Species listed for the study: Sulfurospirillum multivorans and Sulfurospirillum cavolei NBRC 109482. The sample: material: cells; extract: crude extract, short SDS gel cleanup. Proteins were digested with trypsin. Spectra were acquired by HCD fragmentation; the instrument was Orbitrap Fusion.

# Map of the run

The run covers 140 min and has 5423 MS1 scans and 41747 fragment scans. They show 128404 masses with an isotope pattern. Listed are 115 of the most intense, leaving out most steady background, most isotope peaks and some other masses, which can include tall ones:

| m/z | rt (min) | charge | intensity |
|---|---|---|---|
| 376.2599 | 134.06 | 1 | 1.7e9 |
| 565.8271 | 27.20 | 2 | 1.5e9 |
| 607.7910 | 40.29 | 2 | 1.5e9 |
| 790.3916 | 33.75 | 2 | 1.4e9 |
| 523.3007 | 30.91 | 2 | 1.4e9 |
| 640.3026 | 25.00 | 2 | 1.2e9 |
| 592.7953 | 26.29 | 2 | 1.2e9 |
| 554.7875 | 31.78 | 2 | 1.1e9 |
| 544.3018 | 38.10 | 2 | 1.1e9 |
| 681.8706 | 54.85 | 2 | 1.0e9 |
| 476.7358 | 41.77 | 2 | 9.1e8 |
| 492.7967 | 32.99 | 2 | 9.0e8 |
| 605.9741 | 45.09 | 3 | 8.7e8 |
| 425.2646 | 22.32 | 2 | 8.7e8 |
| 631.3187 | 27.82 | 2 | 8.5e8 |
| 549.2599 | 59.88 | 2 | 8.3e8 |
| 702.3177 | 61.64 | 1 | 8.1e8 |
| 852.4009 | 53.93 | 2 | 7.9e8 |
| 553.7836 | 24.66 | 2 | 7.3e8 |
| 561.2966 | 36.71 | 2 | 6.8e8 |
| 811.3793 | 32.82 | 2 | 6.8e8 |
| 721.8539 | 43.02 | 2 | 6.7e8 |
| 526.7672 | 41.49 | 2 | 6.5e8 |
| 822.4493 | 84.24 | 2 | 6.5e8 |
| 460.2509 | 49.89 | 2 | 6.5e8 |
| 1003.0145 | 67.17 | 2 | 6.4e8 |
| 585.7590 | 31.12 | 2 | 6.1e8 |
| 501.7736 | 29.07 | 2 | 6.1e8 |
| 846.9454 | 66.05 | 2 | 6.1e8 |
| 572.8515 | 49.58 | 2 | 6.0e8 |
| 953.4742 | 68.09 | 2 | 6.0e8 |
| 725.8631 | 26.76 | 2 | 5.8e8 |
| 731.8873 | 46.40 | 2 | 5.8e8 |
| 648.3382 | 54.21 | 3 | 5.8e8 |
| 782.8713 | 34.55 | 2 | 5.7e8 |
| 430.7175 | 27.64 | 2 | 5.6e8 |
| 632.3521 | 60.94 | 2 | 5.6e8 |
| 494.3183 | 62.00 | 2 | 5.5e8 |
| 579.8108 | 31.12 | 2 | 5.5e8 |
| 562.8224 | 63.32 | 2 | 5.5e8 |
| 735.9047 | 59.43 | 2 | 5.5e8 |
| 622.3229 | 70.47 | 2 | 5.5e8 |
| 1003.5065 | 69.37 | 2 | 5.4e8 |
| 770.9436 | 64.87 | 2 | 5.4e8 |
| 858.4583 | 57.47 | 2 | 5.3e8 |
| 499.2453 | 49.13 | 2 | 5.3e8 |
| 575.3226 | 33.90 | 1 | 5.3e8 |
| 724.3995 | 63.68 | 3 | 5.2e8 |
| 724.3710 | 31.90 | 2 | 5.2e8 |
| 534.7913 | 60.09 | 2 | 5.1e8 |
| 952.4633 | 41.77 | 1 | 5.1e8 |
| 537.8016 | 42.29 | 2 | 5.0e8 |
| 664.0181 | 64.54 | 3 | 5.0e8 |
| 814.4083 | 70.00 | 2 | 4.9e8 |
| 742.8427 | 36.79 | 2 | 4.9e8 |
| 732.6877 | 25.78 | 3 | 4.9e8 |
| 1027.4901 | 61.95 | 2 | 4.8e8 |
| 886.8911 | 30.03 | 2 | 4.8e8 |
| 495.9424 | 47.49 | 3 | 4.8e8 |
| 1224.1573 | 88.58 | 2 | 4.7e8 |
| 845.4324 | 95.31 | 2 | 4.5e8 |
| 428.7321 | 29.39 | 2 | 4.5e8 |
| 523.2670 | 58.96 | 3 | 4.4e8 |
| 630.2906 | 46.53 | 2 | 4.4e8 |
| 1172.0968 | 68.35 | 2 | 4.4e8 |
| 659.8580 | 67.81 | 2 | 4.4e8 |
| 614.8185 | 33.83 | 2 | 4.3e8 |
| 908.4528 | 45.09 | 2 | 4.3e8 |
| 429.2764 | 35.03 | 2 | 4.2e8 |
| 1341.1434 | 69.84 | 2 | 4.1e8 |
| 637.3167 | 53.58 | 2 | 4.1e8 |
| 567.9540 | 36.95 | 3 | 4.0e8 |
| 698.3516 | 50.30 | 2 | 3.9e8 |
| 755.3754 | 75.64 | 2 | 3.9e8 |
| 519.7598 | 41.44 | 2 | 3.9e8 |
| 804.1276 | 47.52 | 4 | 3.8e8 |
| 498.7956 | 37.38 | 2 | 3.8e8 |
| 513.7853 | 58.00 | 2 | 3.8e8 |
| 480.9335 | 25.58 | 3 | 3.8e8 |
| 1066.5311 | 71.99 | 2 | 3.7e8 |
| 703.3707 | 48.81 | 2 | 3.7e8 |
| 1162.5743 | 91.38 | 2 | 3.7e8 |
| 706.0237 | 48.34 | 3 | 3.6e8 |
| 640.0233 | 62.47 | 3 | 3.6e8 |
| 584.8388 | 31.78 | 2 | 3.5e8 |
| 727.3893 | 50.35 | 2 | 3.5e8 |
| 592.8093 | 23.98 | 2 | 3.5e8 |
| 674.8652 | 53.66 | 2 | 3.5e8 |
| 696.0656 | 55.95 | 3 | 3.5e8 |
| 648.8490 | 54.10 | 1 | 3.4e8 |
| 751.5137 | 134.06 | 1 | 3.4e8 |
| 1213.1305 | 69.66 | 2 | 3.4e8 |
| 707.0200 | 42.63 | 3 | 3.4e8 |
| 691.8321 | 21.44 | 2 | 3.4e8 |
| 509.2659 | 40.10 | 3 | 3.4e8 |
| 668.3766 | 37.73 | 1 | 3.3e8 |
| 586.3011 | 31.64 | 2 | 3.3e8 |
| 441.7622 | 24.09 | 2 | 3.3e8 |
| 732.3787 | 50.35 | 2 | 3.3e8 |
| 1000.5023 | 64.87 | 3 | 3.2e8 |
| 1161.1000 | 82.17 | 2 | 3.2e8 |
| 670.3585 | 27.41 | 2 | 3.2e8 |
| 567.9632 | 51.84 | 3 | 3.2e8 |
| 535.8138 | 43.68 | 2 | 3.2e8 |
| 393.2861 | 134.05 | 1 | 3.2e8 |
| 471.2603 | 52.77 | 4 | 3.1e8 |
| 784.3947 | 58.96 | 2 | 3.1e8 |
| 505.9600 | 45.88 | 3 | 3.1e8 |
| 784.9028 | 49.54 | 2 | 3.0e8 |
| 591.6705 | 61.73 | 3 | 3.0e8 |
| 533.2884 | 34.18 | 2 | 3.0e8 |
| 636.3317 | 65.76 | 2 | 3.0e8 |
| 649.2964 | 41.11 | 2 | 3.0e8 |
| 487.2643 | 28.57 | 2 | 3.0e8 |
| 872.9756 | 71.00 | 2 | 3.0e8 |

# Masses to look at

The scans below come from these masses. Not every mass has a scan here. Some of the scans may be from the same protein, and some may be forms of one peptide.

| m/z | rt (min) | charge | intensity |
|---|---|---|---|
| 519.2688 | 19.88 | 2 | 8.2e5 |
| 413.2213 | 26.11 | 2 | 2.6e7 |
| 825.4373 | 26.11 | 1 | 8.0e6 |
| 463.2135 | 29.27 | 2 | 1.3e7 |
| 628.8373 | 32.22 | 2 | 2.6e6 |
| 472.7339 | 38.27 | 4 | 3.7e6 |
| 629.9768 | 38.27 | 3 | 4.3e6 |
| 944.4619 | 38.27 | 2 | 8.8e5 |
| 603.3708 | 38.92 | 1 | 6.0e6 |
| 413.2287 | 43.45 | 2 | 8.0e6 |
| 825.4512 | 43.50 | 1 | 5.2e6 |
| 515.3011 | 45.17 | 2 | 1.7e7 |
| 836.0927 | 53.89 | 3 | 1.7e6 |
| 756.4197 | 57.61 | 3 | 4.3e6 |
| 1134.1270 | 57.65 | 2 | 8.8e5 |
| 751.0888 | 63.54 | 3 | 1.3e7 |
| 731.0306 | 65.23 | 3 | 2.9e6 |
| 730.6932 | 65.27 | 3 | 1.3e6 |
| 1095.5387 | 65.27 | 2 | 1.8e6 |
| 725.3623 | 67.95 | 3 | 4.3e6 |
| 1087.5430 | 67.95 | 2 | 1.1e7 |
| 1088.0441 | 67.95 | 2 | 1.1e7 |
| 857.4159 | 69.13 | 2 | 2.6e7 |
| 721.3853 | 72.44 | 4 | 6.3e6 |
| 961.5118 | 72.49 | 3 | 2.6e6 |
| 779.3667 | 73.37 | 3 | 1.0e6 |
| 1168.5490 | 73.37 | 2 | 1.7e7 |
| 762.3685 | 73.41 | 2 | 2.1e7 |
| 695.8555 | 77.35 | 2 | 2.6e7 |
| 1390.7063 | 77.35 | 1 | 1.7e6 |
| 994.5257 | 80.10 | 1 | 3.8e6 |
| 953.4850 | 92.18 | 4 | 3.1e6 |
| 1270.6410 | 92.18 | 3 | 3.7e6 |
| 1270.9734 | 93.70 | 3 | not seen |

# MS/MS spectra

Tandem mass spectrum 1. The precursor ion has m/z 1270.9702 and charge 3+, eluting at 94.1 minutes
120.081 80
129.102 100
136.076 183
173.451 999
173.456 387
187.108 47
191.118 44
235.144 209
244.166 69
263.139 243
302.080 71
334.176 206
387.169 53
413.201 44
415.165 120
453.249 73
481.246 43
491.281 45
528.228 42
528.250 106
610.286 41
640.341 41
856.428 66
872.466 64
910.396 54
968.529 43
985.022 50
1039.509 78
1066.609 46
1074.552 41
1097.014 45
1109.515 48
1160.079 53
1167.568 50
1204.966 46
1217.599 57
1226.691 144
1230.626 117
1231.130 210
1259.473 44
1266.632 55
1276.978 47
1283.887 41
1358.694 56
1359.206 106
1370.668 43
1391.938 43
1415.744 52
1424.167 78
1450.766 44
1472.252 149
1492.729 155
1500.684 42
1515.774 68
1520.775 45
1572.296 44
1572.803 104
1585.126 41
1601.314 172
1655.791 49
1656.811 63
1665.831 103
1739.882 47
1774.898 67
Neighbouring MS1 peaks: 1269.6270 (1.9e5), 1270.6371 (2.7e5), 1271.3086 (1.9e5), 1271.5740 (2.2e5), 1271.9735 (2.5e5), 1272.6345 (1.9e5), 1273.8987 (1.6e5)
Possible peptides:
1. YVAFEGGGEALTALLGN[Deamidated]HIQIYPGDIAEFSGQLSSGK, tentative, 55%
2. YVAFEGGGEALTALLGNHIQ[Deamidated]IYPGDIAEFSGQLSSGK, speculative, 20%
Too few site-determining ions to place the modification firmly.
What each peak is under the best match: y(5) (491.28), y(10) (1039.51), y(15) (1492.73), y(16) (1655.79), y(26)++ (1359.21), y(27)++ (1415.74), y(29)++ (1515.77), y(31)++ (1572.80), y(32)++ (1601.31), y(33)++ (1665.83), y(35)++ (1774.90), b(2) (263.14), b(3) (334.18), b(4) (481.25), b(5) (610.29), b(9) (910.40), b(22)++ (1160.08), y(1)-H2O (129.10), y(2)-NH3 (187.11), y(33)-H2O++ (1656.81), a(2) (235.14), a(4) (453.25), imm F (120.08), imm Y (136.08)

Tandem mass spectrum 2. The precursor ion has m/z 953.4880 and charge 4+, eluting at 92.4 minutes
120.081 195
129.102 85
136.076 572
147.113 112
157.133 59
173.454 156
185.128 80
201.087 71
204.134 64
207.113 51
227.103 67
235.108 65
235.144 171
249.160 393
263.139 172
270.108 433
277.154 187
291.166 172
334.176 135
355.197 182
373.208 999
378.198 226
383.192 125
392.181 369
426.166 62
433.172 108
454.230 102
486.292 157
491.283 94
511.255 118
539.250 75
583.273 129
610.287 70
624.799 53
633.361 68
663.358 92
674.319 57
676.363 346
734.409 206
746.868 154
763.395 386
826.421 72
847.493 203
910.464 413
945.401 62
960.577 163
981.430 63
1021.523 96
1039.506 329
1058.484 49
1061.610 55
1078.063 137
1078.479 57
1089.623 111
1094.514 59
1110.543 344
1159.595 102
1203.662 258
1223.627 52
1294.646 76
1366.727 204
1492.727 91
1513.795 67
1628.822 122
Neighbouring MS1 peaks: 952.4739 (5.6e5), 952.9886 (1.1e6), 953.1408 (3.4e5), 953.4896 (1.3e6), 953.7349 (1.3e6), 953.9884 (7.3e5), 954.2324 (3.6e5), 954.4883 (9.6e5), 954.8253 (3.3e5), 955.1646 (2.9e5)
Possible peptides:
1. YVAFEGGGEALTALLGNHIQIYPGDIAEFSGQLSSGK isolated at M+1, good, 90%
What each peak is: y(1) (147.11), y(2) (204.13), y(3) (291.17), y(4) (378.20), y(5) (491.28), y(7) (676.36), y(8) (763.40), y(9) (910.46), y(10) (1039.51), y(11) (1110.54), y(12) (1223.63), y(15) (1492.73), y(15)++ (746.87), b(2) (263.14), b(3) (334.18), b(5) (610.29), b(10) (981.43), b(11) (1094.51), b(20)++ (1021.52), b(21)++ (1078.06), b(22)++ (1159.60), y(1)-H2O (129.10), y(10)-H2O++ (511.26), a(2) (235.14), internal-AL-CO (157.13), internal-AL (185.13), internal-EA (201.09), internal-FS-CO (207.11), internal-FS (235.11), internal-IY-CO (249.16), internal-PGD (270.11), internal-IY (277.15), internal-PGDI (383.19), internal-YPGD (433.17), internal-PGDIA (454.23), internal-PGDIAE (583.27), imm F (120.08), imm Y (136.08)

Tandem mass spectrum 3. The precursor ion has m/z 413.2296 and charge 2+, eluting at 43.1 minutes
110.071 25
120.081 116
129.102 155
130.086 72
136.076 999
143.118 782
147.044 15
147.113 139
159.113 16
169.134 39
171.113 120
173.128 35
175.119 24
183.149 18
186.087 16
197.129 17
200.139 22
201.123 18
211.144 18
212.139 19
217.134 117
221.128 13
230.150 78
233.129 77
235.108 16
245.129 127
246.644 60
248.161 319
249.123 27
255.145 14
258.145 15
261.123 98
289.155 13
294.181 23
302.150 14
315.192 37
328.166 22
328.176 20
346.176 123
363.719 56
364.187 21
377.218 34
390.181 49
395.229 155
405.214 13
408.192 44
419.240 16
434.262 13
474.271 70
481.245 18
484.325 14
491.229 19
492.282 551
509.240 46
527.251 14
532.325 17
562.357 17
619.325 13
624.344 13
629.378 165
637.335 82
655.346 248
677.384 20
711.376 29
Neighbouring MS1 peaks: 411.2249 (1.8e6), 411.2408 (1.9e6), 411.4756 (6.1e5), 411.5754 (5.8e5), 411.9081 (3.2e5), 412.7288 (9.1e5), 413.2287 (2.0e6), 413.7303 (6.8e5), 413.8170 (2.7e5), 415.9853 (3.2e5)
Possible peptides:
1. GLYPFTK, firm, 99%
What each peak is: y(1) (147.11), y(2) (248.16), y(3) (395.23), y(4) (492.28), y(4)++ (246.64), y(5) (655.35), y(5)++ (328.18), b(2) (171.11), y(1)-H2O (129.10), y(1)-NH3 (130.09), y(2)-H2O (230.15), y(3)-H2O (377.22), y(4)-H2O (474.27), y(5)-H2O (637.34), a(2) (143.12), internal-PF-CO (217.13), internal-FT-CO (221.13), internal-YP-CO (233.13), internal-PF (245.13), internal-FT (249.12), internal-YP (261.12), internal-PFT-H2O (328.17), internal-PFT (346.18), internal-YPF (408.19), internal-YPFT (509.24), imm F (120.08), imm Y (136.08)

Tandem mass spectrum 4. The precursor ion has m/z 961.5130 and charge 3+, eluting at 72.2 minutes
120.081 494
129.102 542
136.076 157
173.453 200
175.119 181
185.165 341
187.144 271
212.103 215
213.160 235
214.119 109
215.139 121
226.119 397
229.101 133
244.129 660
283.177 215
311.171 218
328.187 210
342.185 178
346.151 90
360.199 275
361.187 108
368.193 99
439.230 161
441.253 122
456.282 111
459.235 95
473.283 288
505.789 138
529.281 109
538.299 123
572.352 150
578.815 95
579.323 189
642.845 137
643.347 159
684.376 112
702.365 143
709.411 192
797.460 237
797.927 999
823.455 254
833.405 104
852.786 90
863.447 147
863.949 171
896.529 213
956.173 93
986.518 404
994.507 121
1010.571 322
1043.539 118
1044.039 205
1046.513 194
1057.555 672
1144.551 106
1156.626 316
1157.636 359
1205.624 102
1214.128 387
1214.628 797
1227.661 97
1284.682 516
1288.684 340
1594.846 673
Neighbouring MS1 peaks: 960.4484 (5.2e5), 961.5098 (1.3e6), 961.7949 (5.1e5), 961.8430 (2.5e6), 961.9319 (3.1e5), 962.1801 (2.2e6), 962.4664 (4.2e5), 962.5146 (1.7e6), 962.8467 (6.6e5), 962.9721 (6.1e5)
Possible peptides:
1. VIDKPMIVNFMPGGVGAVAYNHVIGQR, firm, 99%
What each peak is: y(1) (175.12), y(3) (360.20), y(4) (473.28), y(5) (572.35), y(6) (709.41), y(7) (823.46), y(8) (986.52), y(9) (1057.56), y(9)++ (529.28), y(10) (1156.63), y(10)++ (578.82), y(11) (1227.66), y(12) (1284.68), y(12)++ (642.85), y(16) (1594.85), y(16)++ (797.93), y(17)++ (863.45), y(20)++ (1043.54), y(23)++ (1214.13), b(2) (213.16), b(3) (328.19), b(4) (456.28), b(6) (684.38), b(7) (797.46), b(8) (896.53), b(9) (1010.57), b(9)++ (505.79), b(10) (1157.64), b(10)++ (579.32), b(11) (1288.68), b(17)++ (863.95), b(23)++ (1205.62), a(2) (185.17), internal-PGG (212.10), internal-VN (214.12), internal-PM (229.10), internal-DK (244.13), internal-PGGV (311.17), internal-PMI (342.19), internal-VNF (361.19), internal-PGGVG (368.19), internal-PGGVGA (439.23), internal-PMIV (441.25), internal-PMIVNF (702.37), imm F (120.08), imm Y (136.08), y(12)++ isotope (643.35), y(20)++ isotope (1044.04), y(23)++ isotope (1214.63)

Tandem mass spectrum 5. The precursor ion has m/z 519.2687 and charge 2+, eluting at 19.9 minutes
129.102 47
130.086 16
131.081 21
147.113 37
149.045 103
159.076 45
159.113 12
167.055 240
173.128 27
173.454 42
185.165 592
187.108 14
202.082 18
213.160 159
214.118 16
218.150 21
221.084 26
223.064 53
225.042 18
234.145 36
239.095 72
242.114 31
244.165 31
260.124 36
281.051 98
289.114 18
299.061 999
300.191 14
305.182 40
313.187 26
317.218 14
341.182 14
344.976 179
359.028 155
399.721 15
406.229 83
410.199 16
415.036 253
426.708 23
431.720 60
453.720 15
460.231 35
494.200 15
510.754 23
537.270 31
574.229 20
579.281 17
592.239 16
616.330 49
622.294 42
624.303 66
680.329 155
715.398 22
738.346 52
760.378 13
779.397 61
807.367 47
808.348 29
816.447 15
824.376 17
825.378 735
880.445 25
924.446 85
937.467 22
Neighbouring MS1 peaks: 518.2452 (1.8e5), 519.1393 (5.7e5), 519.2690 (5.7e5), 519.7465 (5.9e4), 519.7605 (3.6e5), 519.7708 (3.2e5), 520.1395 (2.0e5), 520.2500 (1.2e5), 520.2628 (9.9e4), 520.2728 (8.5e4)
Possible peptides:
1. LVSNSMTASK, firm, 99%
What each peak is: y(1) (147.11), y(2) (234.15), y(3) (305.18), y(4) (406.23), y(5) (537.27), y(6) (624.30), y(7) (738.35), y(8) (825.38), y(9) (924.45), b(2) (213.16), b(3) (300.19), y(1)-H2O (129.10), y(1)-NH3 (130.09), y(8)-H2O (807.37), y(8)-NH3 (808.35), y(9)-H2O++ (453.72), a(2) (185.17), precursor-NH3++ (510.75), internal-TAS-H2O (242.11), internal-TAS (260.12), internal-SNS (289.11)

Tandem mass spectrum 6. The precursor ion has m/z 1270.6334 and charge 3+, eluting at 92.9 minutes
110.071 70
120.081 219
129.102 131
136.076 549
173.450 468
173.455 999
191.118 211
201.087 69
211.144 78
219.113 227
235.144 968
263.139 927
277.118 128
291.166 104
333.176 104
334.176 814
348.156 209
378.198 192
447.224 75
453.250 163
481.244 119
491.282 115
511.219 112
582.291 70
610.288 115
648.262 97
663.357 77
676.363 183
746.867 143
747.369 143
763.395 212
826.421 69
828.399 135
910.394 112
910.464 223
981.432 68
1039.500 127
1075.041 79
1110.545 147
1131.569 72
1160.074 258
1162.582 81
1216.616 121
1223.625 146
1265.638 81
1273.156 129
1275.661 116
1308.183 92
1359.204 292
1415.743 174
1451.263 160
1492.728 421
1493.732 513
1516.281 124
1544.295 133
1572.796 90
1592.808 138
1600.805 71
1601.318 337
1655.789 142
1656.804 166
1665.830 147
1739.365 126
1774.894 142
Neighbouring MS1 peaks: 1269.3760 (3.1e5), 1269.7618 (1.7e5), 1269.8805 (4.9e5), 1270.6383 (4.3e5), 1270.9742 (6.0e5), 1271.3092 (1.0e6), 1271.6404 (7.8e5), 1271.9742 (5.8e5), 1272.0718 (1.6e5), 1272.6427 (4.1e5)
Possible peptides:
1. YVAFEGGGEALTALLGNHIQIYPGDIAEFSGQLSSGK, good, 90%
What each peak is: y(3) (291.17), y(4) (378.20), y(5) (491.28), y(7) (676.36), y(8) (763.40), y(9) (910.46), y(10) (1039.50), y(11) (1110.55), y(12) (1223.63), y(15) (1492.73), y(15)++ (746.87), y(16) (1655.79), y(16)++ (828.40), y(25)++ (1308.18), y(32)++ (1600.81), b(2) (263.14), b(3) (334.18), b(4) (481.24), b(5) (610.29), b(9) (910.39), b(10) (981.43), y(1)-H2O (129.10), y(9)-NH3++ (447.22), a(2) (235.14), a(4) (453.25), a(5) (582.29), internal-AF-CO (191.12), internal-EA (201.09), internal-AF (219.11), internal-FE (277.12), internal-AFE (348.16), imm H (110.07), imm F (120.08), imm Y (136.08), y(15)++ isotope (747.37), y(15) isotope (1493.73), y(16) isotope (1656.80)

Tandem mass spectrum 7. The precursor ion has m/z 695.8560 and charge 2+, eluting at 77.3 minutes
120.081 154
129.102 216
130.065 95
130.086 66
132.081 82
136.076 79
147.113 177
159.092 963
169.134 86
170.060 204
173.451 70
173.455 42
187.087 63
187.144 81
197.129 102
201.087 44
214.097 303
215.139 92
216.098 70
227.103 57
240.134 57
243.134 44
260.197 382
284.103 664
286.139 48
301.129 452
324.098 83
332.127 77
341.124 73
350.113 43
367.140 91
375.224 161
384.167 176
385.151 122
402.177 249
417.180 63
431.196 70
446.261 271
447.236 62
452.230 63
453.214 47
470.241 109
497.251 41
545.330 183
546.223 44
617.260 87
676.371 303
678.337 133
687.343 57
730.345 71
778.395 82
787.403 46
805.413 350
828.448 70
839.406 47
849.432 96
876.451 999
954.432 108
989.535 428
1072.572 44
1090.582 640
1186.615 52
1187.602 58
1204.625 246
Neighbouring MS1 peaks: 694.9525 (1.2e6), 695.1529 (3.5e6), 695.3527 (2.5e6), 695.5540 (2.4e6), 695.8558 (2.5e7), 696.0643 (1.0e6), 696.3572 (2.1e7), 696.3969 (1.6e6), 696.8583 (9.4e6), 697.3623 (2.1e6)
Possible peptides:
1. WNTLAEMVADLK, firm, 99%
What each peak is: y(1) (147.11), y(2) (260.20), y(3) (375.22), y(4) (446.26), y(5) (545.33), y(6) (676.37), y(7) (805.41), y(8) (876.45), y(9) (989.54), y(10) (1090.58), y(11) (1204.63), b(2) (301.13), b(3) (402.18), y(1)-H2O (129.10), y(1)-NH3 (130.09), y(7)-H2O (787.40), y(10)-H2O (1072.57), y(11)-H2O (1186.62), y(11)-NH3 (1187.60), b(2)-NH3 (284.10), b(3)-H2O (384.17), b(3)-NH3 (385.15), b(4)-H2O (497.25), precursor-NH3++ (687.34), internal-TL-CO (187.14), internal-TL-H2O (197.13), internal-AE (201.09), internal-TL (215.14), internal-NT (216.10), internal-VAD (286.14), internal-AEM (332.13), internal-MVAD (417.18), internal-AEMV (431.20), imm W (159.09)

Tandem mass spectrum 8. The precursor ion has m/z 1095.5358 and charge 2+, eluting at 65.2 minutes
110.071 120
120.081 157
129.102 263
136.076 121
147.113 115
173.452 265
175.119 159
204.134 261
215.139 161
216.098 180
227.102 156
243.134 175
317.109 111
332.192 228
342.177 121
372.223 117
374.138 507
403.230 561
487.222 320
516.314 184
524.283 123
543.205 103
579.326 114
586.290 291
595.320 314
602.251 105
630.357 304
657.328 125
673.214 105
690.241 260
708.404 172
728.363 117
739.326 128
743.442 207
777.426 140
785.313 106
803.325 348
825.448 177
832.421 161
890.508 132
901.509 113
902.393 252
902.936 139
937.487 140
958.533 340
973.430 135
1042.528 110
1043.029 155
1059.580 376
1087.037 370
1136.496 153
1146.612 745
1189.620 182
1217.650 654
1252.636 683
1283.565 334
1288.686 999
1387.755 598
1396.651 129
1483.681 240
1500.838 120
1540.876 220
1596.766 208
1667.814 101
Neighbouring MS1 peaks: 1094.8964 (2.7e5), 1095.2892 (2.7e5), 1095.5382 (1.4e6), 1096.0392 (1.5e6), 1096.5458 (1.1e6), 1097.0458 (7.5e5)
Possible peptides:
1. SNDPEM[Oxidation]IVAASTGSALNIAQGK, firm, 99%
What each peak is: y(1) (147.11), y(2) (204.13), y(3) (332.19), y(4) (403.23), y(5) (516.31), y(6) (630.36), y(7) (743.44), y(9) (901.51), y(10) (958.53), y(11) (1059.58), y(12) (1146.61), y(13) (1217.65), y(14) (1288.69), y(15) (1387.76), y(16) (1500.84), y(19)++ (937.49), b(3) (317.11), b(5) (543.21), b(6) (690.24), b(7) (803.33), b(8) (902.39), b(9) (973.43), y(1)-H2O (129.10), b(6)-NH3 (673.21), b(7)-CH4SO (739.33), b(7)-H2O (785.31), internal-GSA (216.10), internal-PE (227.10), internal-PEM[Oxidation] (374.14), internal-PEM[Oxidation]I (487.22), internal-PEM[Oxidation]IV (586.29), internal-PEM[Oxidation]IVA (657.33)

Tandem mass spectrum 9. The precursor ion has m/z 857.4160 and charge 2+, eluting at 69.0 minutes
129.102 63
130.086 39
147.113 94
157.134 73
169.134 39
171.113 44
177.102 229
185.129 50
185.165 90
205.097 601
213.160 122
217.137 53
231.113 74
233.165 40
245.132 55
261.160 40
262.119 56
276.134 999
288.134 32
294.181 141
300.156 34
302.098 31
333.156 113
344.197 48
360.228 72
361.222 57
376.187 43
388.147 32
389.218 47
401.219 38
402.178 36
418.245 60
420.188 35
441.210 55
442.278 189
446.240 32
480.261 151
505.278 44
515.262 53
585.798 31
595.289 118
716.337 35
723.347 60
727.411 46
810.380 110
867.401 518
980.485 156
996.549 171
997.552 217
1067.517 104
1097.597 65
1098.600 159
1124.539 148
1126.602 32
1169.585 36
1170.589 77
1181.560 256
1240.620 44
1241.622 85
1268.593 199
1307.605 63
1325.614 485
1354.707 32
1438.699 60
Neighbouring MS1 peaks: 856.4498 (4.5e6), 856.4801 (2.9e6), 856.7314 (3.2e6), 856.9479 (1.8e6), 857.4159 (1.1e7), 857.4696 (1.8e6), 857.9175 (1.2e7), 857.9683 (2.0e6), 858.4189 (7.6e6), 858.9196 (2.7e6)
Possible peptides:
1. GFALGSGGSIGSQDWFK, firm, 99%
What each peak is: y(1) (147.11), y(2) (294.18), y(3) (480.26), y(4) (595.29), y(5) (723.35), y(6) (810.38), y(7) (867.40), y(8) (980.49), y(9) (1067.52), y(10) (1124.54), y(11) (1181.56), y(12) (1268.59), y(13) (1325.61), y(14) (1438.70), b(2) (205.10), b(3) (276.13), b(4) (389.22), b(5) (446.24), y(1)-H2O (129.10), y(1)-NH3 (130.09), y(13)-H2O (1307.61), b(6)-H2O (515.26), b(9)-H2O (716.34), a(2) (177.10), a(4) (361.22), a(5) (418.25), internal-AL-CO (157.13), internal-LG (171.11), internal-AL (185.13), internal-GSQD (388.15)

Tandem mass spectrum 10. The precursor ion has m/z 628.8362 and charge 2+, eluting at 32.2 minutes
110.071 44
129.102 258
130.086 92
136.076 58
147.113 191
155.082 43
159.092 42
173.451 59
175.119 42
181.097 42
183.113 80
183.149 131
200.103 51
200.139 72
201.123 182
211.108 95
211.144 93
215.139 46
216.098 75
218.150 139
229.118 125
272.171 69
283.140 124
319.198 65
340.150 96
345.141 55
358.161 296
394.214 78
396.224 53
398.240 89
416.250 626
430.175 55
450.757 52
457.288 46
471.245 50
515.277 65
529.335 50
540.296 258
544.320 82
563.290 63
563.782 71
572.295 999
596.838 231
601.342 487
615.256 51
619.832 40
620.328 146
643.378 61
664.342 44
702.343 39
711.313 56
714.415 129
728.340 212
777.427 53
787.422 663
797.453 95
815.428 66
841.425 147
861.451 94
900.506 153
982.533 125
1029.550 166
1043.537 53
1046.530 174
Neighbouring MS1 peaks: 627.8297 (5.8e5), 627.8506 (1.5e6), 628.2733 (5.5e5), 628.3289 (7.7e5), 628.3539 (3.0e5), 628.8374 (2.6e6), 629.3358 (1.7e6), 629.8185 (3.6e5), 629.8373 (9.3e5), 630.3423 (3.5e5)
Possible peptides:
1. LPGQM[Oxidation]ANIPTAK, firm, 99%
What each peak is: y(1) (147.11), y(2) (218.15), y(3) (319.20), y(4) (416.25), y(5) (529.34), y(6) (643.38), y(7) (714.42), y(8) (861.45), y(10) (1046.53), y(11)++ (572.30), b(2) (211.14), b(4) (396.22), b(7) (728.34), b(8) (841.43), y(1)-H2O (129.10), y(1)-NH3 (130.09), y(2)-H2O (200.14), y(2)-NH3 (201.12), y(4)-H2O (398.24), y(8)-CH4SO (797.45), y(10)-CH4SO (982.53), y(11)-CH4SO++ (540.30), y(11)-H2O++ (563.29), y(11)-NH3++ (563.78), b(7)-CH4SO (664.34), b(7)-NH3 (711.31), b(8)-CH4SO (777.43), a(2) (183.15), precursor-CH4SO++ (596.84), precursor-H2O++ (619.83), precursor-NH3++ (620.33), internal-PG (155.08), internal-PGQ (283.14), internal-PGQM[Oxidation] (430.18), internal-PGQM[Oxidation]AN (615.26)

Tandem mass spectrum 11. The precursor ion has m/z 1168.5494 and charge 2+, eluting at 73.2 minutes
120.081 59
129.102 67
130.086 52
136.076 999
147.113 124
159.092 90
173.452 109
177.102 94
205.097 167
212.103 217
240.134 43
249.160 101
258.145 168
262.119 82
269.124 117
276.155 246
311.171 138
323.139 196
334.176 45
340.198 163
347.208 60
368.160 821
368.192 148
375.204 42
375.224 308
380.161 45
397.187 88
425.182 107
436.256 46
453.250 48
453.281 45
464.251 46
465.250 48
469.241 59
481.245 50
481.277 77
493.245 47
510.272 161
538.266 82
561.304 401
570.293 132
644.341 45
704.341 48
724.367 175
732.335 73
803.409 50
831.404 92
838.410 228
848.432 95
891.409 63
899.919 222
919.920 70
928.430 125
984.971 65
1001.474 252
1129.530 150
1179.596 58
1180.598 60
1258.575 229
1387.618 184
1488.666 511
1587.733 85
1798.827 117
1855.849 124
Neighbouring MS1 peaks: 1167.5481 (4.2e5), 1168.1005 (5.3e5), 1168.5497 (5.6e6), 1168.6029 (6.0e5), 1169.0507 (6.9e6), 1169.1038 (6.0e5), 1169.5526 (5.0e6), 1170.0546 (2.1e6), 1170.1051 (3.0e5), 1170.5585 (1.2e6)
Possible peptides:
1. GFYLGPNVTEEQYNYWVEK, firm, 99%
What each peak is: y(1) (147.11), y(2) (276.16), y(3) (375.22), y(4) (561.30), y(5) (724.37), y(6) (838.41), y(7) (1001.47), y(8) (1129.53), y(9) (1258.58), y(10) (1387.62), y(11) (1488.67), y(12) (1587.73), y(14) (1798.83), y(14)++ (899.92), y(15) (1855.85), y(15)++ (928.43), y(16)++ (984.97), b(2) (205.10), b(3) (368.16), b(4) (481.25), b(5) (538.27), b(8) (848.43), y(1)-H2O (129.10), y(1)-NH3 (130.09), y(2)-H2O (258.15), y(14)-NH3++ (891.41), y(15)-NH3++ (919.92), b(7)-NH3 (732.34), b(8)-NH3 (831.40), a(2) (177.10), a(4) (453.25), a(5) (510.27), internal-PN (212.10), internal-GPN (269.12), internal-PNV (311.17), internal-YLG (334.18), internal-GPNV (368.19), imm F (120.08), imm Y (136.08), imm W (159.09)

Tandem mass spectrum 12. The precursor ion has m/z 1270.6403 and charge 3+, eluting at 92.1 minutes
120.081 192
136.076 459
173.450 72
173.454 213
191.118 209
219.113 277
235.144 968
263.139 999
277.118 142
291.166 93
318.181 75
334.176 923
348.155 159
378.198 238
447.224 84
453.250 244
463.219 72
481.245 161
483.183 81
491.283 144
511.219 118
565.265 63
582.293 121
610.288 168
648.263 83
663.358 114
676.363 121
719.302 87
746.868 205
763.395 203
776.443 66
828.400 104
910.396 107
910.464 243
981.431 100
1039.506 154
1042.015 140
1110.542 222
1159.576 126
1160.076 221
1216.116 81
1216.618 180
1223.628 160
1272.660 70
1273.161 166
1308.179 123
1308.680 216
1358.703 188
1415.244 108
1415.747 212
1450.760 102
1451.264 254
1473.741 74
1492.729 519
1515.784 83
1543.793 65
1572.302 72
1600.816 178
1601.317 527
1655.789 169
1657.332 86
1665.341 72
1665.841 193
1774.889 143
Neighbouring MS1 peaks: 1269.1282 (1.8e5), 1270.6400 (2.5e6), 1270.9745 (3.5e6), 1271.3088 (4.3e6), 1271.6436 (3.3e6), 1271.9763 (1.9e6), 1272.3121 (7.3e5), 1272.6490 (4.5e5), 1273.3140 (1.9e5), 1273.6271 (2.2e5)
Same precursor as scan 6. Recurring here: scan 6's y(11), y(12), y(15), y(15)++, y(16), y(16)++, y(25)++ and y(32)++.
Possible peptides:
1. YVAFEGGGEALTALLGNHIQIYPGDIAEFSGQLSSGK, firm, 99%
What each peak is: y(3) (291.17), y(4) (378.20), y(5) (491.28), y(7) (676.36), y(8) (763.40), y(9) (910.46), y(10) (1039.51), y(11) (1110.54), y(12) (1223.63), y(15) (1492.73), y(15)++ (746.87), y(16) (1655.79), y(16)++ (828.40), y(23)++ (1216.12), y(24)++ (1272.66), y(25)++ (1308.18), y(26)++ (1358.70), y(27)++ (1415.24), y(28)++ (1450.76), y(30)++ (1543.79), y(31)++ (1572.30), y(32)++ (1600.82), y(33)++ (1665.34), y(34)+++ (1159.58), b(2) (263.14), b(3) (334.18), b(4) (481.25), b(5) (610.29), b(9) (910.40), b(10) (981.43), y(9)-NH3++ (447.22), a(2) (235.14), a(4) (453.25), a(5) (582.29), internal-AF-CO (191.12), internal-AF (219.11), internal-FE (277.12), internal-VAF (318.18), internal-AFE (348.16), imm F (120.08), imm Y (136.08), y(23)++ isotope (1216.62), y(24)++ isotope (1273.16), y(25)++ isotope (1308.68), y(27)++ isotope (1415.75), y(28)++ isotope (1451.26), y(32)++ isotope (1601.32), y(33)++ isotope (1665.84)

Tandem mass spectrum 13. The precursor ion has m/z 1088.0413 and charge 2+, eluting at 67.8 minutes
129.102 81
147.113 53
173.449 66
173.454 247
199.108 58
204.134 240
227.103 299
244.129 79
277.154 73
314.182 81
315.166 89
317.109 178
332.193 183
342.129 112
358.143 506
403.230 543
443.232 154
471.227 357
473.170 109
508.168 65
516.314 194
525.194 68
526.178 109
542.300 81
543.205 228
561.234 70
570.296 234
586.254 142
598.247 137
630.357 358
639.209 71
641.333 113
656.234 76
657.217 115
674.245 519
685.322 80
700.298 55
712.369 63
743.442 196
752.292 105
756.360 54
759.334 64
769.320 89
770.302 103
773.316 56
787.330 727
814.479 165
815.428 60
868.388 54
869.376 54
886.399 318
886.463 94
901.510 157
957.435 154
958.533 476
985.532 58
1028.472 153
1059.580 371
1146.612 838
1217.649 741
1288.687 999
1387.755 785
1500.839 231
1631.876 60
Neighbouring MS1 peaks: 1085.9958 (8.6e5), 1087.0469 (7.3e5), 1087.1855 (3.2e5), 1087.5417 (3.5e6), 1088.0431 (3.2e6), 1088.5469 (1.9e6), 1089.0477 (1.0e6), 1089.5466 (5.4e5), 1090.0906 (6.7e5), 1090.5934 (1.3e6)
Possible peptides:
1. SNDPEMIVAASTGSALNIAQGK isolated at M+1, firm, 99%
What each peak is: y(1) (147.11), y(2) (204.13), y(3) (332.19), y(4) (403.23), y(5) (516.31), y(6) (630.36), y(7) (743.44), y(8) (814.48), y(9) (901.51), y(10) (958.53), y(11) (1059.58), y(12) (1146.61), y(13) (1217.65), y(14) (1288.69), y(15) (1387.76), y(16) (1500.84), y(17) (1631.88), b(3) (317.11), b(5) (543.21), b(6) (674.25), b(7) (787.33), b(8) (886.40), b(9) (957.44), b(10) (1028.47), y(1)-H2O (129.10), y(3)-H2O (314.18), y(3)-NH3 (315.17), b(5)-H2O (525.19), b(5)-NH3 (526.18), b(6)-H2O (656.23), b(6)-NH3 (657.22), b(7)-H2O (769.32), b(7)-NH3 (770.30), b(8)-H2O (868.39), b(8)-NH3 (869.38), a(7) (759.33), internal-PE-CO (199.11), internal-PE (227.10), internal-DPE (342.13), internal-PEM (358.14), internal-PEMI (471.23), internal-DPEM (473.17), internal-PEMIV (570.30), internal-PEMIVA (641.33)

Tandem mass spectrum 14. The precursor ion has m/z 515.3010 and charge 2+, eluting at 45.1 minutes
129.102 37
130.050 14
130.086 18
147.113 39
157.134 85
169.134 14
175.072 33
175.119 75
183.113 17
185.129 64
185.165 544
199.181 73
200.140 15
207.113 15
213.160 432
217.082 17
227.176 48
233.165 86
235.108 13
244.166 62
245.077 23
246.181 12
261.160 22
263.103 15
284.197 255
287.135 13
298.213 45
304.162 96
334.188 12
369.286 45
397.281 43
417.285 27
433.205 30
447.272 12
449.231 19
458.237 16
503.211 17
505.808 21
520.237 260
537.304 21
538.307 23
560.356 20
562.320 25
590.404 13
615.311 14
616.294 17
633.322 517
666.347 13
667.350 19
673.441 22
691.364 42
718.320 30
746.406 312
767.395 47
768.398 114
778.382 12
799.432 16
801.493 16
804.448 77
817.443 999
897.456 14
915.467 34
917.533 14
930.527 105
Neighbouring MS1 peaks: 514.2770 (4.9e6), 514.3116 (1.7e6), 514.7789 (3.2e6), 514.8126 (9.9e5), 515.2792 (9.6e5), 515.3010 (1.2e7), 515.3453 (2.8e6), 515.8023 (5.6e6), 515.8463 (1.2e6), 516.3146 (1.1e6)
Possible peptides:
1. VLAILSEER, firm, 99%
What each peak is: y(1) (175.12), y(2) (304.16), y(3) (433.21), y(4) (520.24), y(5) (633.32), y(6) (746.41), y(7) (817.44), y(8) (930.53), b(2) (213.16), b(3) (284.20), b(4) (397.28), y(2)-NH3 (287.14), y(4)-NH3 (503.21), y(5)-H2O (615.31), y(5)-NH3 (616.29), y(7)-H2O (799.43), a(2) (185.17), a(4) (369.29), internal-LA-CO (157.13), internal-LA (185.13), internal-IL-CO (199.18), internal-SE (217.08), internal-IL (227.18), internal-LAI (298.21)

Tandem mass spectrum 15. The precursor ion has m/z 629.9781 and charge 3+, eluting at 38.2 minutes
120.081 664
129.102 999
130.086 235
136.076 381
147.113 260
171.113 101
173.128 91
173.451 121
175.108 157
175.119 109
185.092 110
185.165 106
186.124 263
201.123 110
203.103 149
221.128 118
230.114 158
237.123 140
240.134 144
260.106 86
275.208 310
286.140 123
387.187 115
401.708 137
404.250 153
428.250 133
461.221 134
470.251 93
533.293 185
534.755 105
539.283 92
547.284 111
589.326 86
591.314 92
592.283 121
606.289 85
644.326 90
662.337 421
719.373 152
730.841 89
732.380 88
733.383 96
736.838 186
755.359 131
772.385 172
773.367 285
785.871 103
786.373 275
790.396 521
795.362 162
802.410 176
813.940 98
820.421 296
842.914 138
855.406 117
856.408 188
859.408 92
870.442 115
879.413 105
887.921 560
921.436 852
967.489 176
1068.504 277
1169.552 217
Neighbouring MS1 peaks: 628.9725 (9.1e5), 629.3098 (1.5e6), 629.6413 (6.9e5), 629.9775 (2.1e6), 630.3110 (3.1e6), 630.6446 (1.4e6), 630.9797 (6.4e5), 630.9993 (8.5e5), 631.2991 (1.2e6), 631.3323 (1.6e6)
Possible peptides:
1. IGKEYQTFMQEEEKK, firm, 99%
What each peak is: y(1) (147.11), y(2) (275.21), y(3) (404.25), y(4) (533.29), y(5) (662.34), y(6) (790.40), y(7) (921.44), y(7)++ (461.22), y(8) (1068.50), y(8)++ (534.76), y(9) (1169.55), y(11)++ (730.84), y(12)++ (795.36), y(13)++ (859.41), y(14)++ (887.92), y(14)+++ (592.28), b(2) (171.11), b(4) (428.25), b(5) (591.31), b(6) (719.37), b(7) (820.42), b(8) (967.49), y(1)-H2O (129.10), y(1)-NH3 (130.09), y(5)-H2O (644.33), y(6)-H2O (772.39), y(6)-NH3 (773.37), y(6)-NH3++ (387.19), y(14)-NH3++ (879.41), b(7)-H2O (802.41), b(7)-H2O++ (401.71), internal-GK (186.12), internal-QT (230.11), internal-MQ (260.11), imm F (120.08), imm Y (136.08)

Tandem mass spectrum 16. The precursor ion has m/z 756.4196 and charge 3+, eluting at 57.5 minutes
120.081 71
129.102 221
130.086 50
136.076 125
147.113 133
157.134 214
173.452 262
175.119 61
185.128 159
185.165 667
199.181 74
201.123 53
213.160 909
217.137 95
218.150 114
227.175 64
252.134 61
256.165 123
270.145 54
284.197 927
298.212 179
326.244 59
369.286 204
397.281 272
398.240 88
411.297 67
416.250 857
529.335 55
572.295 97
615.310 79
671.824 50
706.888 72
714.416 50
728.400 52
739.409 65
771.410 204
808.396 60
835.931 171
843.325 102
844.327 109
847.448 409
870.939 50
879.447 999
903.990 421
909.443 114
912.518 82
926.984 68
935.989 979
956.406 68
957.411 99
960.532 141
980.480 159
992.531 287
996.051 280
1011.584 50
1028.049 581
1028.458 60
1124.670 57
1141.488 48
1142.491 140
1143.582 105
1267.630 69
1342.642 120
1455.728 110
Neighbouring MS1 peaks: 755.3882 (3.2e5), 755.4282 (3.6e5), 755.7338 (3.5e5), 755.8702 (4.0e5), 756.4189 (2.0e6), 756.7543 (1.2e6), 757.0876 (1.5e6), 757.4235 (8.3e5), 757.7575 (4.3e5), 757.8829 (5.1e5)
Compared with scan 10, this peptide measures about 1010.58 Da heavier. Shared peaks include that scan's y(1), y(2), y(4), y(5), y(7) and y(11)++.
Possible peptides:
1. VLAILSEERLPGQM[Oxidation]ANIPTAK, firm, 99%
What each peak is: y(1) (147.11), y(2) (218.15), y(4) (416.25), y(5) (529.34), y(7) (714.42), y(11) (1143.58), y(11)++ (572.30), y(13)++ (706.89), y(14)++ (771.41), y(15)++ (835.93), y(16)++ (879.45), y(17)++ (935.99), y(18)++ (992.53), y(19)++ (1028.05), b(2) (213.16), b(3) (284.20), b(4) (397.28), b(9) (1011.58), b(10) (1124.67), y(1)-H2O (129.10), y(1)-NH3 (130.09), y(2)-NH3 (201.12), y(4)-H2O (398.24), y(5)-H2O++ (256.17), y(14)-CH4SO++ (739.41), y(16)-CH4SO++ (847.45), y(16)-NH3++ (870.94), y(17)-CH4SO++ (903.99), y(17)-H2O++ (926.98), y(18)-CH4SO++ (960.53), y(19)-CH4SO++ (996.05), a(2) (185.17), a(4) (369.29), internal-LA-CO (157.13), internal-LA (185.13), internal-IL-CO (199.18), internal-IL (227.18), internal-PTA-H2O (252.13), internal-PTA (270.15), internal-LAI (298.21), internal-LAIL (411.30)

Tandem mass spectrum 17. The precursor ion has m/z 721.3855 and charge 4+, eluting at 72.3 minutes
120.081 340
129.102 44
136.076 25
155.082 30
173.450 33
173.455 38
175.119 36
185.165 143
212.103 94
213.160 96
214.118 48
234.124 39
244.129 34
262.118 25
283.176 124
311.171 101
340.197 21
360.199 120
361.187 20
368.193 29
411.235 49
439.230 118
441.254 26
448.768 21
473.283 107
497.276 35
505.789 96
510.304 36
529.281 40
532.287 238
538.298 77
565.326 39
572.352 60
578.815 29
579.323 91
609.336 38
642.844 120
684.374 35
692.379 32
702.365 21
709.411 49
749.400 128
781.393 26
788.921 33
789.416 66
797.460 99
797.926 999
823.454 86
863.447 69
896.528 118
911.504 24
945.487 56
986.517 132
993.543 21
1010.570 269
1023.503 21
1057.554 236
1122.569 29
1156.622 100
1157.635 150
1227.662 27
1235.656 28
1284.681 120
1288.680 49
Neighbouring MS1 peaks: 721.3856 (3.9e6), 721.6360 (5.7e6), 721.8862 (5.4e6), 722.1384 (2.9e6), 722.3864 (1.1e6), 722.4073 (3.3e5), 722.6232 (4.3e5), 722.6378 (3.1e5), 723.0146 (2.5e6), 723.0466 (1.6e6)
The same neutral mass as scan 4, at another charge and at about the same time. Recurring here: that scan's y(9)++, y(10), y(10)++, y(11), y(12), y(12)++, y(16)++ and y(17)++.
Possible peptides:
1. VIDKPMIVNFMPGGVGAVAYNHVIGQR, firm, 99%
What each peak is: y(1) (175.12), y(3) (360.20), y(4) (473.28), y(5) (572.35), y(6) (709.41), y(7) (823.45), y(8) (986.52), y(9) (1057.55), y(9)++ (529.28), y(10) (1156.62), y(10)++ (578.82), y(11) (1227.66), y(12) (1284.68), y(12)++ (642.84), y(13)++ (692.38), y(15)++ (749.40), y(16)++ (797.93), y(16)+++ (532.29), y(17)++ (863.45), b(2) (213.16), b(6) (684.37), b(7) (797.46), b(8) (896.53), b(8)++ (448.77), b(9) (1010.57), b(9)++ (505.79), b(10) (1157.64), b(10)++ (579.32), b(11) (1288.68), y(16)-NH3++ (789.42), b(9)-NH3 (993.54), b(9)-NH3++ (497.28), a(2) (185.17), internal-PG (155.08), internal-PGG (212.10), internal-VN (214.12), internal-NF-CO (234.12), internal-DK (244.13), internal-NF (262.12), internal-PGGV (311.17), internal-VNF (361.19), internal-PGGVG (368.19), internal-PGGVGA (439.23), internal-PMIV (441.25), internal-PMIVNF (702.37), imm F (120.08), imm Y (136.08)

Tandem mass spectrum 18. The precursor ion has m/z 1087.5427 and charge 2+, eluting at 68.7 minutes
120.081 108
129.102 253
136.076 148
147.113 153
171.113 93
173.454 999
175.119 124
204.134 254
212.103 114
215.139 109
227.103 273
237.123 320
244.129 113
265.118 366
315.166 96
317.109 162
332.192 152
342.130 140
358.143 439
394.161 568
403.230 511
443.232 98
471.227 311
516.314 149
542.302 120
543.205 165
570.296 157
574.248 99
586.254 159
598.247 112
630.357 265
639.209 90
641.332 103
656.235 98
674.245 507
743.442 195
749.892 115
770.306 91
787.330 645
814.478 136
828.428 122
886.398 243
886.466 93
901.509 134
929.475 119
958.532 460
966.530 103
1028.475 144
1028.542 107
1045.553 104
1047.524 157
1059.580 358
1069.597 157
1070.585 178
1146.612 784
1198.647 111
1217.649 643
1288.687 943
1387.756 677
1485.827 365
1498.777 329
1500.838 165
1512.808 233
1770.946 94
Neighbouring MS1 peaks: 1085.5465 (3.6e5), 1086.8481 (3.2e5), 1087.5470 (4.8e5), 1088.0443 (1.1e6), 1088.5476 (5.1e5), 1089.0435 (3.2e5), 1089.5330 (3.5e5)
Compared with scan 8, this peptide measures about 15.99 Da lighter. Shared peaks include that scan's y(9), y(10), y(11), y(12), y(13), y(14), y(15) and y(16). Shifted by that mass: that scan's b(6) to 674.25, b(7) to 787.33, b(8) to 886.40.
Possible peptides:
1. SNDPEMIVAASTGSALNIAQGK, firm, 99%
What each peak is: y(1) (147.11), y(2) (204.13), y(3) (332.19), y(4) (403.23), y(5) (516.31), y(6) (630.36), y(7) (743.44), y(8) (814.48), y(9) (901.51), y(10) (958.53), y(11) (1059.58), y(12) (1146.61), y(13) (1217.65), y(14) (1288.69), y(15) (1387.76), y(16) (1500.84), b(3) (317.11), b(5) (543.21), b(6) (674.25), b(7) (787.33), b(8) (886.40), b(10) (1028.48), y(1)-H2O (129.10), y(3)-NH3 (315.17), b(6)-H2O (656.24), b(7)-NH3 (770.31), internal-VA (171.11), internal-PE (227.10), internal-DPE (342.13), internal-PEM (358.14), internal-PEMI (471.23), internal-PEMIV (570.30), internal-PEMIVA (641.33)

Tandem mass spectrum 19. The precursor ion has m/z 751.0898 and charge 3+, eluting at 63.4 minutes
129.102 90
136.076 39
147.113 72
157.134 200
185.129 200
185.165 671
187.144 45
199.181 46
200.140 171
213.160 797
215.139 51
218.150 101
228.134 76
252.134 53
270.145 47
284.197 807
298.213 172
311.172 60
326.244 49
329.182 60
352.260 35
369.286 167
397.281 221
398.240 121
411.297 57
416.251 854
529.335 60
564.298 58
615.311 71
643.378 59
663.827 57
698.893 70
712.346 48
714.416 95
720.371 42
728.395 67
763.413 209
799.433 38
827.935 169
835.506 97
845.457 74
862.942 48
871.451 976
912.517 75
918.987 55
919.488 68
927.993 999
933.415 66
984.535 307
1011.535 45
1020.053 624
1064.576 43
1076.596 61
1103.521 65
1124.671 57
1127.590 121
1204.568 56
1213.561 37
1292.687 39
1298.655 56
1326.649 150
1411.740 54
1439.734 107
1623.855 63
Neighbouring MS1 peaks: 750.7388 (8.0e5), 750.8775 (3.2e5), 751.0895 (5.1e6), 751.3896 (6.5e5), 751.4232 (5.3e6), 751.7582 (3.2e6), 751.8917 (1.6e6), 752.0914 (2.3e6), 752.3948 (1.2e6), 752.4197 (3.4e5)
Compared with scan 16, the neutral mass is about 15.99 Da lighter. The peaks in common include that scan's b(3), b(4), b(10), y(1), y(2), y(4), y(5) and y(7). Shifted by that mass, divided by the ion's charge: that scan's y(11) to 1127.59, y(11)++ to 564.30, y(13)++ to 698.89, y(14)++ to 763.41, y(15)++ to 827.94.
Possible peptides:
1. VLAILSEERLPGQMANIPTAK, firm, 99%
What each peak is: y(1) (147.11), y(2) (218.15), y(4) (416.25), y(5) (529.34), y(6) (643.38), y(7) (714.42), y(8) (845.46), y(11) (1127.59), y(11)++ (564.30), y(13)++ (698.89), y(14)++ (763.41), y(15)++ (827.94), y(16)++ (871.45), y(17)++ (927.99), y(18)++ (984.54), y(19)++ (1020.05), y(20)++ (1076.60), b(2) (213.16), b(3) (284.20), b(4) (397.28), b(10) (1124.67), y(1)-H2O (129.10), y(2)-H2O (200.14), y(4)-H2O (398.24), y(16)-NH3++ (862.94), y(17)-H2O++ (918.99), y(19)-NH3++ (1011.54), a(2) (185.17), a(4) (369.29), internal-LA-CO (157.13), internal-LA (185.13), internal-NI (228.13), internal-PTA-H2O (252.13), internal-PTA (270.15), internal-LAI (298.21), internal-LAIL (411.30), y(17)-H2O++ isotope (919.49)

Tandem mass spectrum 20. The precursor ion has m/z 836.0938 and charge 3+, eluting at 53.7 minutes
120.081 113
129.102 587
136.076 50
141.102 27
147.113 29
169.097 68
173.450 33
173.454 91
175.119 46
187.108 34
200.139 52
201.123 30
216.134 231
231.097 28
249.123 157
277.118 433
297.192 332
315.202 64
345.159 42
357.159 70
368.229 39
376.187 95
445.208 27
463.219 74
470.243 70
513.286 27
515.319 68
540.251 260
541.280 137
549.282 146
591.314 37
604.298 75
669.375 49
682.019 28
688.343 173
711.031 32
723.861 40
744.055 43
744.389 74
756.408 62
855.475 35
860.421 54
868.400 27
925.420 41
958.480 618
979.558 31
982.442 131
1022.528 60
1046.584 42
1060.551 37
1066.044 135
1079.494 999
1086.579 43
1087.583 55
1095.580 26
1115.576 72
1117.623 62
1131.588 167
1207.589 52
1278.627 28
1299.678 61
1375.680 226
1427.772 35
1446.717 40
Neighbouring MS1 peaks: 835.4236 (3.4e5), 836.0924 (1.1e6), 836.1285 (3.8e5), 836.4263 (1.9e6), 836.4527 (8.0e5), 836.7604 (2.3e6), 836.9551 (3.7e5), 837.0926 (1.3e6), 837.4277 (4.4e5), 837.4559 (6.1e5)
Possible peptides:
1. FEVSKPVC[Carbamidomethyl]LAPAKPGGGFDLTC[Carbamidomethyl]R, firm, 99%
What each peak is: y(1) (175.12), y(4) (549.28), y(7) (868.40), y(8) (925.42), y(9) (982.44), y(10) (1079.49), y(10)++ (540.25), y(11) (1207.59), y(11)++ (604.30), y(12) (1278.63), y(13) (1375.68), y(13)++ (688.34), y(14) (1446.72), y(14)++ (723.86), y(16)++ (860.42), y(18)++ (958.48), y(19)++ (1022.53), y(20)++ (1066.04), y(20)+++ (711.03), y(21)++ (1115.58), y(21)+++ (744.06), b(2) (277.12), b(3) (376.19), b(4) (463.22), b(5) (591.31), b(9) (1060.55), b(10) (1131.59), b(12) (1299.68), b(13) (1427.77), b(4)-H2O (445.21), a(2) (249.12), internal-AP-CO (141.10), internal-AP (169.10), internal-VS (187.11), internal-AK (200.14), internal-SK (216.13), internal-PAK (297.19), internal-VSK (315.20), internal-C[Carbamidomethyl]LA (345.16), internal-PVC[Carbamidomethyl] (357.16), internal-APAK (368.23), internal-PVC[Carbamidomethyl]L (470.24), internal-PVC[Carbamidomethyl]LA (541.28), imm F (120.08), y(21)+++ isotope (744.39)

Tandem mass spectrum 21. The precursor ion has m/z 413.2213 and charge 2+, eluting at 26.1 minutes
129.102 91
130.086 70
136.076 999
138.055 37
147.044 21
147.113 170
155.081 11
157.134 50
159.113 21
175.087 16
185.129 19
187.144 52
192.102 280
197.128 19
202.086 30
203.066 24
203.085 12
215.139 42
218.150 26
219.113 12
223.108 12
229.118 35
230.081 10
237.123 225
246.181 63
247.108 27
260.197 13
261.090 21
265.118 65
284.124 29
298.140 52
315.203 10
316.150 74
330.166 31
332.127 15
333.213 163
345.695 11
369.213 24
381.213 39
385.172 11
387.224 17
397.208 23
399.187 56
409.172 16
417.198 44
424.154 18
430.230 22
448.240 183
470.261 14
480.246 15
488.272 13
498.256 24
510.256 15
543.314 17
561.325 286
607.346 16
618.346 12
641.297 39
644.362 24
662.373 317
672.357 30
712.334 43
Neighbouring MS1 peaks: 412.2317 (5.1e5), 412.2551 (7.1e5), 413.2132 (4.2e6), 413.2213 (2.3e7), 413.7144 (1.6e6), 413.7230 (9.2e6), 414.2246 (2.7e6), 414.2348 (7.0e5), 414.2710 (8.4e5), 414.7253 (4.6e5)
Possible peptides:
1. YTIDSVK, firm, 99%
What each peak is: y(1) (147.11), y(2) (246.18), y(3) (333.21), y(4) (448.24), y(5) (561.33), y(6) (662.37), b(2) (265.12), y(1)-H2O (129.10), y(1)-NH3 (130.09), y(3)-H2O (315.20), y(4)-H2O (430.23), y(5)-H2O (543.31), y(6)-H2O (644.36), b(2)-H2O (247.11), a(2) (237.12), internal-TI-CO (187.14), internal-TI-H2O (197.13), internal-DS (203.07), internal-TI (215.14), internal-ID (229.12), internal-IDS-H2O (298.14), internal-IDS (316.15), internal-TID (330.17), internal-TIDS (417.20), imm Y (136.08)

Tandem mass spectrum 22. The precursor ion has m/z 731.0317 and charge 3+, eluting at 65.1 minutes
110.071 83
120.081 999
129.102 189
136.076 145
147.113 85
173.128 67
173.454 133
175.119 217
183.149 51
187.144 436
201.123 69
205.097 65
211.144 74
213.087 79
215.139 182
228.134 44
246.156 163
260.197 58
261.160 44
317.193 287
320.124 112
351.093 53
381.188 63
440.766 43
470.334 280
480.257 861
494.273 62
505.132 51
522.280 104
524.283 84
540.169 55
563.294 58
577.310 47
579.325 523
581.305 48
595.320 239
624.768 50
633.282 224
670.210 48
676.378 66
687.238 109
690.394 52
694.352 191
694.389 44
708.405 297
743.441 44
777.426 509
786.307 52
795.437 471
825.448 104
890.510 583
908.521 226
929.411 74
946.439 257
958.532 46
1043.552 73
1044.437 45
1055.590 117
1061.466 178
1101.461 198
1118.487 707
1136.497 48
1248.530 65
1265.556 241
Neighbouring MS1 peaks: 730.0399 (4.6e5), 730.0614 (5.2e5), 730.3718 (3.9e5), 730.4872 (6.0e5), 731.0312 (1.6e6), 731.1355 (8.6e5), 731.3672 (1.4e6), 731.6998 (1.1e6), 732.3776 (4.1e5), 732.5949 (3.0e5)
Possible peptides:
1. SNDPEM[Oxidation]IVAASTGSALNIAQGK isolated at M+1, speculative, 25%
What each peak is: y(1) (147.11), y(7) (743.44), y(10) (958.53), y(15)++ (694.39), y(1)-H2O (129.10), b(7)-NH3 (786.31)

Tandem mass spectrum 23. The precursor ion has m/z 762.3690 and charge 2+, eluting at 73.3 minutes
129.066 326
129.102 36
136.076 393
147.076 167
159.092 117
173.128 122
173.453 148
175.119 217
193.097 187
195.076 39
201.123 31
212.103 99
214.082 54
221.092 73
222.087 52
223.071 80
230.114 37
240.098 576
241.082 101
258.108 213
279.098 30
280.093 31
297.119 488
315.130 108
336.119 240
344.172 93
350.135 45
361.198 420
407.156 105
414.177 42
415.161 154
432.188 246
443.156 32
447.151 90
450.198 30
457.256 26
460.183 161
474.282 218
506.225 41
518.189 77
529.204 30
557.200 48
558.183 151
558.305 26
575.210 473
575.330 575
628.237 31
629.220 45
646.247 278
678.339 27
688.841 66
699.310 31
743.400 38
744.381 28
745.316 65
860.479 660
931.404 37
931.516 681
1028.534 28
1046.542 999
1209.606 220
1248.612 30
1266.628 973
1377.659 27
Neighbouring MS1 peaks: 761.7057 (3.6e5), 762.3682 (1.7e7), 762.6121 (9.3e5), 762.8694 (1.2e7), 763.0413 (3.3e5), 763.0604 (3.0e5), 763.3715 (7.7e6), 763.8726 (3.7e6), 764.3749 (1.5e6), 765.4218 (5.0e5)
Possible peptides:
1. EQGYDAVWTIWR, firm, 99%
What each peak is: y(1) (175.12), y(2) (361.20), y(3) (474.28), y(4) (575.33), y(6) (860.48), y(7) (931.52), y(8) (1046.54), y(9) (1209.61), y(10) (1266.63), b(2) (258.11), b(3) (315.13), y(2)-NH3 (344.17), y(3)-NH3 (457.26), y(4)-NH3 (558.31), y(5)-H2O (743.40), y(5)-NH3 (744.38), y(8)-H2O (1028.53), y(10)-H2O (1248.61), y(11)-NH3 (1377.66), y(11)-H2O++ (688.84), b(2)-H2O (240.10), b(2)-NH3 (241.08), b(3)-H2O (297.12), b(4)-H2O (460.18), b(5)-H2O (575.21), b(6)-H2O (646.25), b(7)-H2O (745.32), b(8)-H2O (931.40), a(2) (230.11), internal-GY-CO (193.10), internal-GY (221.09), internal-YD (279.10), internal-GYD (336.12), internal-YDA (350.14), internal-GYDA (407.16), imm Y (136.08), imm W (159.09)

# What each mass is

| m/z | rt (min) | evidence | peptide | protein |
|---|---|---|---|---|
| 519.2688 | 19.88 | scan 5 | LVSNSMTASK | Tricarboxylate transport protein TctC (A0AA86AQ45) |
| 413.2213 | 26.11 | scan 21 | YTIDSVK | Tricarboxylate transport protein TctC (A0AA86AQ45) |
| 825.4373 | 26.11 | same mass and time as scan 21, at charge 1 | YTIDSVK | Tricarboxylate transport protein TctC (A0AA86AQ45) |
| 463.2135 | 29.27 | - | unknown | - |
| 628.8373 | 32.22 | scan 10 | LPGQM[Oxidation]ANIPTAK | Tricarboxylate transport protein TctC (A0AA86AQ45) |
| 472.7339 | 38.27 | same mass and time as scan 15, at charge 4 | IGKEYQTFMQEEEKK | Tricarboxylate transport protein TctC (A0AA86AQ45) |
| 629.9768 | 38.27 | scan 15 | IGKEYQTFMQEEEKK | Tricarboxylate transport protein TctC (A0AA86AQ45) |
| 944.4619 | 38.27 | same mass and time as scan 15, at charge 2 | IGKEYQTFMQEEEKK | Tricarboxylate transport protein TctC (A0AA86AQ45) |
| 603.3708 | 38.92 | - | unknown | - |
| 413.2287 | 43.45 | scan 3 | GLYPFTK | Tricarboxylate transport protein TctC (A0AA86AQ45) |
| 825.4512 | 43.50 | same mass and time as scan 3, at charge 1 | GLYPFTK | Tricarboxylate transport protein TctC (A0AA86AQ45) |
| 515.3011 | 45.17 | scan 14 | VLAILSEER | Tricarboxylate transport protein TctC (A0AA86AQ45) |
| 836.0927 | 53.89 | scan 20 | FEVSKPVC[Carbamidomethyl]LAPAKPGGGFDLTC[Carbamidomethyl]R | Tricarboxylate transport protein TctC (A0AA86AQ45) |
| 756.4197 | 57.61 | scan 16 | VLAILSEERLPGQM[Oxidation]ANIPTAK | Tricarboxylate transport protein TctC (A0AA86AQ45) |
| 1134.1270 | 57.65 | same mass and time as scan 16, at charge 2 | VLAILSEERLPGQM[Oxidation]ANIPTAK | Tricarboxylate transport protein TctC (A0AA86AQ45) |
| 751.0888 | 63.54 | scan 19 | VLAILSEERLPGQMANIPTAK | Tricarboxylate transport protein TctC (A0AA86AQ45) |
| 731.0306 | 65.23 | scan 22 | SNDPEM[Oxidation]IVAASTGSALNIAQGK isolated at M+1 (only a guess) | Tricarboxylate transport protein TctC (A0AA86AQ45), if the peptide is right |
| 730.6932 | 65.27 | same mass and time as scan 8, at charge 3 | SNDPEM[Oxidation]IVAASTGSALNIAQGK | Tricarboxylate transport protein TctC (A0AA86AQ45) |
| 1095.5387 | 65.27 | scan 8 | SNDPEM[Oxidation]IVAASTGSALNIAQGK | Tricarboxylate transport protein TctC (A0AA86AQ45) |
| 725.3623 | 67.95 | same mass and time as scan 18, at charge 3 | SNDPEMIVAASTGSALNIAQGK | Tricarboxylate transport protein TctC (A0AA86AQ45) |
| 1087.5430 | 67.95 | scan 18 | SNDPEMIVAASTGSALNIAQGK | Tricarboxylate transport protein TctC (A0AA86AQ45) |
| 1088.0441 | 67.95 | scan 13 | SNDPEMIVAASTGSALNIAQGK isolated at M+1 | Tricarboxylate transport protein TctC (A0AA86AQ45) |
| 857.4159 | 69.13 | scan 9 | GFALGSGGSIGSQDWFK | Tricarboxylate transport protein TctC (A0AA86AQ45) |
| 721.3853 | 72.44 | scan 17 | VIDKPMIVNFMPGGVGAVAYNHVIGQR | Tricarboxylate transport protein TctC (A0AA86AQ45) |
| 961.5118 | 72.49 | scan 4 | VIDKPMIVNFMPGGVGAVAYNHVIGQR | Tricarboxylate transport protein TctC (A0AA86AQ45) |
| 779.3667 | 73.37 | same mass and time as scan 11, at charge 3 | GFYLGPNVTEEQYNYWVEK | Tricarboxylate transport protein TctC (A0AA86AQ45) |
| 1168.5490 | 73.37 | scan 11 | GFYLGPNVTEEQYNYWVEK | Tricarboxylate transport protein TctC (A0AA86AQ45) |
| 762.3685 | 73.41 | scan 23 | EQGYDAVWTIWR | Tricarboxylate transport protein TctC (A0AA86AQ45) |
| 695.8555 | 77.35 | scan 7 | WNTLAEMVADLK | Tricarboxylate transport protein TctC (A0AA86AQ45) |
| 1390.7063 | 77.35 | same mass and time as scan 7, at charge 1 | WNTLAEMVADLK | Tricarboxylate transport protein TctC (A0AA86AQ45) |
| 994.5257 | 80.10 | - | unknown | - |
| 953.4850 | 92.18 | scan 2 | YVAFEGGGEALTALLGNHIQIYPGDIAEFSGQLSSGK isolated at M+1 | Tricarboxylate transport protein TctC (A0AA86AQ45) |
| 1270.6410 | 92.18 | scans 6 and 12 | YVAFEGGGEALTALLGNHIQIYPGDIAEFSGQLSSGK | Tricarboxylate transport protein TctC (A0AA86AQ45) |
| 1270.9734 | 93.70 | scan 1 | YVAFEGGGEALTALLGN[Deamidated]HIQIYPGDIAEFSGQLSSGK (uncertain) | Tricarboxylate transport protein TctC (A0AA86AQ45), if the peptide is right |

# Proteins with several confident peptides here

- Scans 2, 3, 4, 5, 6, 7, 8, 9, 10, 11, 12, 13, 14, 15, 16, 17, 18, 19, 20, 21 and 23: 15 peptides of Tricarboxylate transport protein TctC (SMUL_2356, A0AA86AQ45). These scans cover residues 24-105, 110-116, 136-147, 152-168, 185-221, 224-275 and 293-314 of its 326 residues. Scans 1 and 22 may belong here too.